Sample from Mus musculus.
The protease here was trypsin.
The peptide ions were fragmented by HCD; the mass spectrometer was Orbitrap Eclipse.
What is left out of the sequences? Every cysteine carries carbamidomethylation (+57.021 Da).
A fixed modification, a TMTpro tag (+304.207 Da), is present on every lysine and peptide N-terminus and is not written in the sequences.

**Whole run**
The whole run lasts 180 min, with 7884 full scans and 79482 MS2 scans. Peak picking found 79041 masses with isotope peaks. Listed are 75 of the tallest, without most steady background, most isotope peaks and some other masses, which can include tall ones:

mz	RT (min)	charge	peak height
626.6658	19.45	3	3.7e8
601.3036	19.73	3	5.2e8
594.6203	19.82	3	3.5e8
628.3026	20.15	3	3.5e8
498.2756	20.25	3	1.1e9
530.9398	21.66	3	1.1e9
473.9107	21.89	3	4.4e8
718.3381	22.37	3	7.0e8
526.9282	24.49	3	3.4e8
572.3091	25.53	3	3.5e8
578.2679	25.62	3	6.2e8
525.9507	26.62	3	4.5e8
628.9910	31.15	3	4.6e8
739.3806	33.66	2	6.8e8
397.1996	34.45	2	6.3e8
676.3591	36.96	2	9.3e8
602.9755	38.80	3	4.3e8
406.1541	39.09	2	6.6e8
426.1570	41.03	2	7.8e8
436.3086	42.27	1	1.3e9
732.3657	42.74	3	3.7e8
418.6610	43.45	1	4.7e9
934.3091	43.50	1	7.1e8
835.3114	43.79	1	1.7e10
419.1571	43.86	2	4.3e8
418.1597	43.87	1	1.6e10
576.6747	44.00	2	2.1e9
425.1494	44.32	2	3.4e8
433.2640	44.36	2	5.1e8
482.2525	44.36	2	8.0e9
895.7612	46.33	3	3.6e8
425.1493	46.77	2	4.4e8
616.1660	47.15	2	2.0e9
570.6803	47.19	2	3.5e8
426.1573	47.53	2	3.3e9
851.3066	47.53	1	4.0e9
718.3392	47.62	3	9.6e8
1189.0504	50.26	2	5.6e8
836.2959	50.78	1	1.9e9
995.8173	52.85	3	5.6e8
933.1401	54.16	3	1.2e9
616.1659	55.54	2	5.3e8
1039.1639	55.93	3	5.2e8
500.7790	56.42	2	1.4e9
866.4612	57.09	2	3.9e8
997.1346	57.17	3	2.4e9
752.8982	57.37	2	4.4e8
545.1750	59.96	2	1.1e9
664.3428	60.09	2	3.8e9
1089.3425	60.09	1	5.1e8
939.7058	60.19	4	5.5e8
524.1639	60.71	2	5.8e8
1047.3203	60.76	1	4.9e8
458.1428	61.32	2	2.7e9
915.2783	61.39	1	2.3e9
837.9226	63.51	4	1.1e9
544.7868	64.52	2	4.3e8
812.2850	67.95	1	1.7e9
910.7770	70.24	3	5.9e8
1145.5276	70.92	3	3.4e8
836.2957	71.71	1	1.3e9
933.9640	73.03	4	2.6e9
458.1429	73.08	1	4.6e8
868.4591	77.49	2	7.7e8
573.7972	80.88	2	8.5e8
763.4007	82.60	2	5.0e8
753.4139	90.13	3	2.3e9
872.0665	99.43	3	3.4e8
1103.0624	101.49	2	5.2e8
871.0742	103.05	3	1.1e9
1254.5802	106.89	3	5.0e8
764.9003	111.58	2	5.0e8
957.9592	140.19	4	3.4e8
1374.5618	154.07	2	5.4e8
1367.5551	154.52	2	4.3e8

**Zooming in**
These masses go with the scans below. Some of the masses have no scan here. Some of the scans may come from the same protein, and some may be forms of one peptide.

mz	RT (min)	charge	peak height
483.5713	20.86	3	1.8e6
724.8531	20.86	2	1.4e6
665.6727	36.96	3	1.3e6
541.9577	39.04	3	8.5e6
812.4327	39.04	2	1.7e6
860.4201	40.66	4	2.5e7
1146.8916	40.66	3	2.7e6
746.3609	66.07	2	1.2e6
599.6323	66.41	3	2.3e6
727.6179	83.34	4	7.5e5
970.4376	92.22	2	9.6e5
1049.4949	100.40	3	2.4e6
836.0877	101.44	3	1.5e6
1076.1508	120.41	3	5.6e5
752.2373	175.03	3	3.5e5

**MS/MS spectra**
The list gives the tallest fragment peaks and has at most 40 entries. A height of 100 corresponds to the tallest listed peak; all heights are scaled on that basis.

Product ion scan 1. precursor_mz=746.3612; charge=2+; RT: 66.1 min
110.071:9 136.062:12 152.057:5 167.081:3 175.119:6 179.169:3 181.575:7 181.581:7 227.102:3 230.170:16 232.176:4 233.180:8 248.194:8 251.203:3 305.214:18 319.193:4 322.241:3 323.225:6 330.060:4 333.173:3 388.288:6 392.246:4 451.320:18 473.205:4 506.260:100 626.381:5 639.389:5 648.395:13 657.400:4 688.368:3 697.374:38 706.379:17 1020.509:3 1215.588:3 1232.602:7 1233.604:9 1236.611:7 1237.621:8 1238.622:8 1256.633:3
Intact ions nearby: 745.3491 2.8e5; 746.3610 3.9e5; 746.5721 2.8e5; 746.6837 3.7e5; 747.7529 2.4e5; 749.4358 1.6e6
Peaks accounted for:
175.119 y_1
392.246 b_1
697.374 precursor-H3PO4 2+
305.214 intact tag
Candidates, best first:
  SS(+79.97)ETFGPAGVR: 20%
  S(+79.97)SETFGPAGVR: 20%
  SSET(+79.97)FGPAGVR: 20%
  something unlisted: 40%
Positional isomers that this scan does not fully resolve.

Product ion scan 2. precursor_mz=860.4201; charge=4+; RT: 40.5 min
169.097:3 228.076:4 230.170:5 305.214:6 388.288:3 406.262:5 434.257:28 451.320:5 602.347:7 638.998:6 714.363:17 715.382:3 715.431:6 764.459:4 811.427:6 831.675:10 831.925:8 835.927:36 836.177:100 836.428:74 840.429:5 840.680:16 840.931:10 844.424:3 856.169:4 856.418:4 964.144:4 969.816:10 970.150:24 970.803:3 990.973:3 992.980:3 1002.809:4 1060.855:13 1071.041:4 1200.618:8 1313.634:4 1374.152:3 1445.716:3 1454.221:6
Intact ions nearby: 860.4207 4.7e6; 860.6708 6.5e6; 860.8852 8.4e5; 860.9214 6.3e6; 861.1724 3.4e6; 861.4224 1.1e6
Peaks accounted for:
451.320 y_1
715.382 y_11 2+
844.424 y_13 2+
638.998 y_15 3+
1071.041 y_17 2+
714.363 y_17 3+
434.257 b_1
602.347 b_3
715.431 b_4
764.459 y_4-NH3
1313.634 y_22-H3PO4 2+
1454.221 y_25-H3PO4 2+
1200.618 b_9-H3PO4
406.262 a_1
835.927 precursor-H3PO4 4+
856.169 precursor-NH3 4+
305.214 intact tag
836.177 precursor-H3PO4 4+ 13C
836.428 precursor-H3PO4 4+ 13C2
856.418 precursor-NH3 4+ 13C
Candidates, best first:
  EPAISSQNS(+79.97)PEAREESSSSSNVSSRK: 40%
  EPAIS(+79.97)SQNSPEAREESSSSSNVSSRK: 30%
  EPAISS(+79.97)QNSPEAREESSSSSNVSSRK: 20%
Positional isomers that this scan does not fully resolve.

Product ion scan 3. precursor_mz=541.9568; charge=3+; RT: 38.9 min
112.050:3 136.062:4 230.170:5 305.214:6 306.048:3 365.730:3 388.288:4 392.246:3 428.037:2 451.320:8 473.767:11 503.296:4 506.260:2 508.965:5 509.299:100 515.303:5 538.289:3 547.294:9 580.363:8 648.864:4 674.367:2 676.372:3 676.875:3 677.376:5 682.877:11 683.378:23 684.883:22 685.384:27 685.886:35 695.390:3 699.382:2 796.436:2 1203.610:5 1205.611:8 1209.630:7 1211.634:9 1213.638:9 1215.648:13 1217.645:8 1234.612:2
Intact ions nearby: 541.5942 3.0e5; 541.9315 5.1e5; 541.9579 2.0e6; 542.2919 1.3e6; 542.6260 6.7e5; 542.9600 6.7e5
Peaks accounted for:
451.320 y_1
580.363 y_2
695.390 y_3
796.436 y_4
392.246 b_1
677.376 y_3-H2O
365.730 b_4-H3PO4 2+
473.767 b_6-H3PO4 2+
538.289 b_7-H3PO4 2+
509.299 precursor-H3PO4 3+
305.214 intact tag
Candidates, best first:
  SLS(+79.97)RTDEK: 90%
  S(+79.97)LSRTDEK: 5%
Positional isomers that this scan does not fully resolve.

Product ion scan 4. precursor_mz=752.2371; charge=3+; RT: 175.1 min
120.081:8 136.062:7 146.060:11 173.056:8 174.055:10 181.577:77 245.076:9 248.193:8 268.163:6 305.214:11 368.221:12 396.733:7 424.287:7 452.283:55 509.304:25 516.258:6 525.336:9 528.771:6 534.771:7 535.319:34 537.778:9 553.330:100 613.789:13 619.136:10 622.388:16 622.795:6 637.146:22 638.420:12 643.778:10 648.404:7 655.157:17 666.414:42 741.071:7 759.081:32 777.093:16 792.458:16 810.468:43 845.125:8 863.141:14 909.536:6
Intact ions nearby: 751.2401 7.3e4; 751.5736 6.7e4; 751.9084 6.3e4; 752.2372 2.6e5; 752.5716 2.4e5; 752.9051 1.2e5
Peaks accounted for: -
Candidates, best first: none found

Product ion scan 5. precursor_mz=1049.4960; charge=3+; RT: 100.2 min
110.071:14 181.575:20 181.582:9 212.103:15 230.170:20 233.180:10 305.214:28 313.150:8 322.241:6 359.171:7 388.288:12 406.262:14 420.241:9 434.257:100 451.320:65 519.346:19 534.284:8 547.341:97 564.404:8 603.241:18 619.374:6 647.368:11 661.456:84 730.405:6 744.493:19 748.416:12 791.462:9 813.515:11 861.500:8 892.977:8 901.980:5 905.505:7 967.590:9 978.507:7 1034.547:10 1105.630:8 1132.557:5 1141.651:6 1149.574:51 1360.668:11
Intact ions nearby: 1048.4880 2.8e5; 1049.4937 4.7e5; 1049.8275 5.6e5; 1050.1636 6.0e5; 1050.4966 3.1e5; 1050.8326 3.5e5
Peaks accounted for:
451.320 y_1
564.404 y_2
661.456 y_3
434.257 b_1
547.341 b_2
791.462 b_4
905.505 b_5
1034.547 b_6
1149.574 b_7
1360.668 b_9
744.493 y_4-H3PO4
1132.557 b_7-NH3
406.262 a_1
519.346 a_2
212.103 int PN
313.150 int PNT
359.171 int PFN
603.241 int PFNED
110.071 Imm-H
305.214 intact tag
Candidates, best first:
  EIPFNEDPNPNTHS(+79.97)SGPST(+79.97)PLK: 30%
  EIPFNEDPNPNTHSS(+79.97)GPST(+79.97)PLK: 30%
  EIPFNEDPNPNTHSSGPS(+79.97)T(+79.97)PLK: 25%
  EIPFNEDPNPNT(+79.97)HSSGPST(+79.97)PLK: 10%
Positional isomers that this scan does not fully resolve.

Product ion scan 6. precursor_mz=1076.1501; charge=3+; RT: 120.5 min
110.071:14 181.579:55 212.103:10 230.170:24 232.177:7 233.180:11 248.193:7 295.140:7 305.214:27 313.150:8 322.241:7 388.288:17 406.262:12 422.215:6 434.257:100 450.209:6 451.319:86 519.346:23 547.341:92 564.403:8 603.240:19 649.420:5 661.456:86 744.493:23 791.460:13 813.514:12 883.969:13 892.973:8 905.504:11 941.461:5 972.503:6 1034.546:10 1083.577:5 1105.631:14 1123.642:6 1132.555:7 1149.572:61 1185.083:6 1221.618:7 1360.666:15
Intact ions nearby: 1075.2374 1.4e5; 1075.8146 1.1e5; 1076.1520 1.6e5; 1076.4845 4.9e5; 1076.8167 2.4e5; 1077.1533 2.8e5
Peaks accounted for:
451.319 y_1
564.403 y_2
661.456 y_3
1083.577 y_7
434.257 b_1
547.341 b_2
791.460 b_4
905.504 b_5
1034.546 b_6
1149.572 b_7
1360.666 b_9
744.493 y_4-H3PO4
1132.555 b_7-NH3
406.262 a_1
519.346 a_2
212.103 int PN
295.140 int PNT-H2O
313.150 int PNT
450.209 int PNTH
603.240 int PFNED
110.071 Imm-H
305.214 intact tag
Candidates, best first:
  EIPFNEDPNPNTHS(+79.97)S(+79.97)GPST(+79.97)PLK: 30%
  EIPFNEDPNPNT(+79.97)HSS(+79.97)GPST(+79.97)PLK: 20%
  EIPFNEDPNPNT(+79.97)HS(+79.97)SGPST(+79.97)PLK: 20%
  EIPFNEDPNPNTHS(+79.97)SGPS(+79.97)T(+79.97)PLK: 10%
  something unlisted: 20%
Positional isomers that this scan does not fully resolve.

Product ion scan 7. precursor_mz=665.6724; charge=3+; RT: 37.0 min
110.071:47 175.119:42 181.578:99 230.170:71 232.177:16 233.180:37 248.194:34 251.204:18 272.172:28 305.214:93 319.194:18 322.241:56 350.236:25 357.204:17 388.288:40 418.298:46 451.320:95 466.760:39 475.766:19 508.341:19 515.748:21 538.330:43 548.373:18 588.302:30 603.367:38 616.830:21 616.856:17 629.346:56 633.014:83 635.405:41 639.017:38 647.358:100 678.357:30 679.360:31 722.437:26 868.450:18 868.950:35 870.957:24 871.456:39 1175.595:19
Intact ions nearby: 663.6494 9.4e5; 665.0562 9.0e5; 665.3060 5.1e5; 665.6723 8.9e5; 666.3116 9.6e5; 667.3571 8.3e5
Peaks accounted for:
451.320 y_1
635.405 y_3
722.437 y_4
515.748 b_6 2+
466.760 b_6-H3PO4 2+
1175.595 b_8-H3PO4
588.302 b_8-H3PO4 2+
633.014 precursor-H3PO4 3+
305.214 intact tag
Candidates, best first:
  SS(+79.97)RSLDQDSPSK: 45%
  S(+79.97)SRSLDQDSPSK: 20%
  SSRS(+79.97)LDQDSPSK: 20%
Positional isomers that this scan does not fully resolve.

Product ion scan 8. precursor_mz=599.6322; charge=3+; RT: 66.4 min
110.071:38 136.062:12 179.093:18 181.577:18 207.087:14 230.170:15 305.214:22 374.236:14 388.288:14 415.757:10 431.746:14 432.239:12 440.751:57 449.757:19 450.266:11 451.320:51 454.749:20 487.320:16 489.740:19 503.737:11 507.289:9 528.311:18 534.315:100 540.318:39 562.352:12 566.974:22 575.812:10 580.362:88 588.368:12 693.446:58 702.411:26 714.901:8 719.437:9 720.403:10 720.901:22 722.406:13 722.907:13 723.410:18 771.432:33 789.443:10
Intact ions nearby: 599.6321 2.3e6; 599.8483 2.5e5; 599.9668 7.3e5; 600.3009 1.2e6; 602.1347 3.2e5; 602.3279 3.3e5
Peaks accounted for:
451.320 y_1
580.362 y_2
693.446 y_3
415.757 y_4 2+
562.352 y_2-H2O
450.266 y_5-H3PO4 2+
507.289 y_6-H3PO4 2+
487.320 b_2-H3PO4
588.368 b_3-H3PO4
702.411 b_4-H3PO4
503.737 b_6-H3PO4 2+
566.974 precursor-H3PO4 3+
110.071 Imm-H
305.214 intact tag
Candidates, best first:
  S(+79.97)LTNS(+79.97)HLEK: 90%
  SLT(+79.97)NS(+79.97)HLEK: 5%
Positional isomers that this scan does not fully resolve.

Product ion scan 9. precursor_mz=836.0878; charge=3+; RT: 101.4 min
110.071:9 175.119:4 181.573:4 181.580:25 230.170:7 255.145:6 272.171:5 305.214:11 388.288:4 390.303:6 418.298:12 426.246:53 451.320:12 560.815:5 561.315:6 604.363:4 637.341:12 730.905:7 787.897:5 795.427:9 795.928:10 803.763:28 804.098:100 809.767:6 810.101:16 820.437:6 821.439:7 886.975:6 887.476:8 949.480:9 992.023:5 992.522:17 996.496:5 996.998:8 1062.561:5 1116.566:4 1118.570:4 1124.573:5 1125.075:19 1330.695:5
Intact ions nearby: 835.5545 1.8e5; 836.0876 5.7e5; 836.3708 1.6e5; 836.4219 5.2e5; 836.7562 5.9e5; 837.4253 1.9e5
Peaks accounted for:
175.119 y_1
272.171 y_2
426.246 y_4
418.298 b_1
604.363 b_3
820.437 b_5
949.480 b_6
1062.561 b_7
255.145 y_2-NH3
637.341 y_7-H3PO4
560.815 y_11-H3PO4 2+
992.023 b_16-H3PO4 2+
390.303 a_1
305.214 intact tag
561.315 y_11-H3PO4 2+ 13C
821.439 b_5 13C
Candidates, best first:
  IGETDELPEIRVDAAS(+79.97)PGPR: 99%

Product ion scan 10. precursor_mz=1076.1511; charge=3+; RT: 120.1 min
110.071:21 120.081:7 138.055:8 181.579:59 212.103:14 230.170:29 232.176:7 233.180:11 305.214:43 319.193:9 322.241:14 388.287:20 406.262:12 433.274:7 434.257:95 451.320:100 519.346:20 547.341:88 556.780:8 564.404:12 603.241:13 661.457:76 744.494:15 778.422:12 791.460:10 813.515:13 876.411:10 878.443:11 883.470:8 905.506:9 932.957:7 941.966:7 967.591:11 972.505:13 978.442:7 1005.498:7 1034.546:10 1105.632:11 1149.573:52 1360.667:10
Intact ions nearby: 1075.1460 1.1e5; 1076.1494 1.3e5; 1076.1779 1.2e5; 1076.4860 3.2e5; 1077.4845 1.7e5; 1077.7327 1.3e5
Peaks accounted for:
451.320 y_1
564.404 y_2
661.457 y_3
434.257 b_1
547.341 b_2
791.460 b_4
905.506 b_5
1034.546 b_6
1149.573 b_7
1360.667 b_9
744.494 y_4-H3PO4
406.262 a_1
519.346 a_2
212.103 int PN
603.241 int PFNED
110.071 Imm-H
120.081 Imm-F
305.214 intact tag
Candidates, best first:
  EIPFNEDPNPNTHS(+79.97)S(+79.97)GPST(+79.97)PLK: 20%
  EIPFNEDPNPNTHS(+79.97)SGPS(+79.97)T(+79.97)PLK: 20%
  EIPFNEDPNPNTHSS(+79.97)GPS(+79.97)T(+79.97)PLK: 20%
  EIPFNEDPNPNT(+79.97)HS(+79.97)SGPST(+79.97)PLK: 10%
  something unlisted: 30%
Positional isomers that this scan does not fully resolve.

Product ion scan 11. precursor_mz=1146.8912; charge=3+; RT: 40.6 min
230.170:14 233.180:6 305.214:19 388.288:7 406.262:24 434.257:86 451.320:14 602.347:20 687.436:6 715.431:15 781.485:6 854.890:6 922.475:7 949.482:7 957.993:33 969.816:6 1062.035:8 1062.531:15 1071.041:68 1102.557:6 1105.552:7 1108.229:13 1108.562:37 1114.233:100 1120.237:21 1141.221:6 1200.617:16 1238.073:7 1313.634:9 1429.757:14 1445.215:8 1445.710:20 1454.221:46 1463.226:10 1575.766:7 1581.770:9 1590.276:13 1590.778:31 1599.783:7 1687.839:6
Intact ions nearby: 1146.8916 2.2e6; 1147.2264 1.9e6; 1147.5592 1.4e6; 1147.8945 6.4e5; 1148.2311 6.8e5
Peaks accounted for:
451.320 y_1
781.485 y_4
1429.757 y_11
1687.839 y_13
922.475 y_14 2+
957.993 y_15 2+
1071.041 y_17 2+
434.257 b_1
602.347 b_3
715.431 b_4
949.482 y_15-NH3 2+
1062.035 y_17-H2O 2+
1062.531 y_17-NH3 2+
1105.552 y_18-H3PO4 2+
1313.634 y_22-H3PO4 2+
1454.221 y_25-H3PO4 2+
1200.617 b_9-H3PO4
406.262 a_1
687.436 a_4
1114.233 precursor-H3PO4 3+
1141.221 precursor-NH3 3+
305.214 intact tag
Candidates, best first:
  EPAISSQNS(+79.97)PEAREESSSSSNVSSRK: 80%
  EPAIS(+79.97)SQNSPEAREESSSSSNVSSRK: 5%
  something unlisted: 15%
Positional isomers that this scan does not fully resolve.

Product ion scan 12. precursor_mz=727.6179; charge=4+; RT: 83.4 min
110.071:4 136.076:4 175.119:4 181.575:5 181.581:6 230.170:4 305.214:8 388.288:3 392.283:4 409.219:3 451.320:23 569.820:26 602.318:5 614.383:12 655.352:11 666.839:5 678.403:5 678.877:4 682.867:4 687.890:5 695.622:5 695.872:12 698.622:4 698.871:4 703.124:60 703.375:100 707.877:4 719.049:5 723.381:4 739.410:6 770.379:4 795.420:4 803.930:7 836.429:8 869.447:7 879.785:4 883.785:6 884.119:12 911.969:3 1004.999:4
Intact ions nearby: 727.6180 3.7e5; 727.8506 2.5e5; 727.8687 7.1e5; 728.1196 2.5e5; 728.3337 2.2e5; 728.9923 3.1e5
Peaks accounted for:
175.119 y_1
655.352 y_7
770.379 y_8
869.447 y_9
569.820 y_11 2+
682.867 y_13 2+
739.410 y_14 2+
803.930 y_15 2+
911.969 y_17 2+
1004.999 y_19 2+
409.219 y_4-NH3
795.420 y_15-NH3 2+
602.318 b_9-H3PO4 2+
666.839 b_10-H3PO4 2+
723.381 b_11-H3PO4 2+
836.429 b_13-H3PO4 2+
703.124 precursor-H3PO4 4+
305.214 intact tag
703.375 precursor-H3PO4 4+ 13C
Candidates, best first:
  AS(+79.97)SRIGETDELPEIRVDAASPGPR: 45%
  ASS(+79.97)RIGETDELPEIRVDAASPGPR: 40%
Positional isomers that this scan does not fully resolve.

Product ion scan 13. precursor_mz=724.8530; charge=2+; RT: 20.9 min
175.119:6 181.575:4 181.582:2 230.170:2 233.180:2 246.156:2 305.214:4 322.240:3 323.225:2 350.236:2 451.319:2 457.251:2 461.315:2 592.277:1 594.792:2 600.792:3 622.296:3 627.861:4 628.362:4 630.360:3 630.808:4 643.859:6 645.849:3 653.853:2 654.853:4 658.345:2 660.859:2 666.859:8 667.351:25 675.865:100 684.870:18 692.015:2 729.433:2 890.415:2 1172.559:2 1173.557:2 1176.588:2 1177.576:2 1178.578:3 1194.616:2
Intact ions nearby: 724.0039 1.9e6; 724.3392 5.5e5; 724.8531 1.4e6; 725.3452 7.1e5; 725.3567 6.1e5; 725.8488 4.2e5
Peaks accounted for:
175.119 y_1
622.296 y_5
461.315 b_1
1173.557 b_7
890.415 y_8-H3PO4
729.433 b_4-H3PO4
675.865 precursor-H3PO4 2+
305.214 intact tag
Candidates, best first:
  RQAS(+79.97)VCSTR: 95%

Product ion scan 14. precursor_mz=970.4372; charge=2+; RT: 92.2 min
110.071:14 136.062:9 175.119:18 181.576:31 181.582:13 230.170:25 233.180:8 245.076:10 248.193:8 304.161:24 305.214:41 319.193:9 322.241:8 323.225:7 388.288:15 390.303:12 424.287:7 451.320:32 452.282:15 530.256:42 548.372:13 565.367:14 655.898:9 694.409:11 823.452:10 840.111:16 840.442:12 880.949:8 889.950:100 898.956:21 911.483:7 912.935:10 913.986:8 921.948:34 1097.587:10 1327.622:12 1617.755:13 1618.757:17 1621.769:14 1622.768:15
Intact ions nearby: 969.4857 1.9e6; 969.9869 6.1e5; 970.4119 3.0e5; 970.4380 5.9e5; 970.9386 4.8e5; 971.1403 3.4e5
Peaks accounted for:
175.119 y_1
304.161 y_2
530.256 y_4
452.282 b_1
565.367 b_2
694.409 b_3
823.452 b_4
424.287 a_1
305.214 intact tag
Candidates, best first:
  FLEESVSM(+15.99)S(+79.97)PEER: 65%
  FLEES(+79.97)VSM(+15.99)SPEER: 25%
  FLEESVS(+79.97)M(+15.99)SPEER: 10%
Positional isomers that this scan does not fully resolve.

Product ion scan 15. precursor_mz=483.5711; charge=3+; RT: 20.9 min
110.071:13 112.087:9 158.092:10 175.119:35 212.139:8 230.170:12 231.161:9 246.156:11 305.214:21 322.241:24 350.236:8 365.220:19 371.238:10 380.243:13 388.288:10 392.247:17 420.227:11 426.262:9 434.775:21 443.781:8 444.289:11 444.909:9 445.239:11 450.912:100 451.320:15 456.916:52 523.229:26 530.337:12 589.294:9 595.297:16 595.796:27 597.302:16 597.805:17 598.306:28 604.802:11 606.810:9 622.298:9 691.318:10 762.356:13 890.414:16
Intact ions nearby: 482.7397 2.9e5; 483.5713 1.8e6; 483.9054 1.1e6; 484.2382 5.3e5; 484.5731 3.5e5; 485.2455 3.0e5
Peaks accounted for:
175.119 y_1
523.229 y_4
622.298 y_5
231.161 b_1 2+
158.092 y_1-NH3
691.318 y_6-H3PO4
762.356 y_7-H3PO4
890.414 y_8-H3PO4
365.220 b_4-H3PO4 2+
450.912 precursor-H3PO4 3+
112.087 Imm-R-NH3
305.214 intact tag
Candidates, best first:
  RQAS(+79.97)VCSTR: 99%

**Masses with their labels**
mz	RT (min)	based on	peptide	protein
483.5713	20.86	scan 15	RQAS(+79.97)VCSTR	Bltp1
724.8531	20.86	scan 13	RQAS(+79.97)VCSTR	Bltp1
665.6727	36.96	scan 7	SS(+79.97)RSLDQDSPSK (site uncertain)	Bltp1
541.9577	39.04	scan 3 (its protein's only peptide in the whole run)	SLS(+79.97)RTDEK (site uncertain)	Alpk2 (rests on one peptide)
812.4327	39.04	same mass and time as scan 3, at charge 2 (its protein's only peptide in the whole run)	SLS(+79.97)RTDEK (site uncertain)	Alpk2 (rests on one peptide)
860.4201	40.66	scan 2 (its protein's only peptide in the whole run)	EPAISSQNS(+79.97)PEAREESSSSSNVSSRK (site uncertain)	Tcea1 (rests on one peptide)
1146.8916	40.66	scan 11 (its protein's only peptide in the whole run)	EPAISSQNS(+79.97)PEAREESSSSSNVSSRK (site uncertain)	Tcea1 (rests on one peptide)
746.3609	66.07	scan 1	SS(+79.97)ETFGPAGVR (only a guess)	Bltp1, if the peptide is right
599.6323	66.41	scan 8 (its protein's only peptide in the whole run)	S(+79.97)LTNS(+79.97)HLEK (site uncertain)	Slc38a1 (rests on one peptide)
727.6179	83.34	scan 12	AS(+79.97)SRIGETDELPEIRVDAASPGPR (site uncertain)	Bltp1
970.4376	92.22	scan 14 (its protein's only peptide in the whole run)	FLEESVSM(+15.99)S(+79.97)PEER (site uncertain)	Uchl3 (or a close relative) (rests on one peptide)
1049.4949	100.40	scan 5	EIPFNEDPNPNTHS(+79.97)SGPST(+79.97)PLK (site uncertain)	C2cd5
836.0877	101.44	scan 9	IGETDELPEIRVDAAS(+79.97)PGPR	Bltp1
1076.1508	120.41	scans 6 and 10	EIPFNEDPNPNTHS(+79.97)S(+79.97)GPST(+79.97)PLK (only a guess)	C2cd5, if the peptide is right
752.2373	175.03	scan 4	unlabelled	-

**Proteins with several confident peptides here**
- Scans 7, 9, 12, 13 and 15: 4 peptides of Bridge-like lipid transfer protein family member 1 (Bltp1, A2AAE1). These scans cover residues 1309-1317, 3634-3657 and 3827-3838 of its 5005 residues. Scan 1 may belong here too.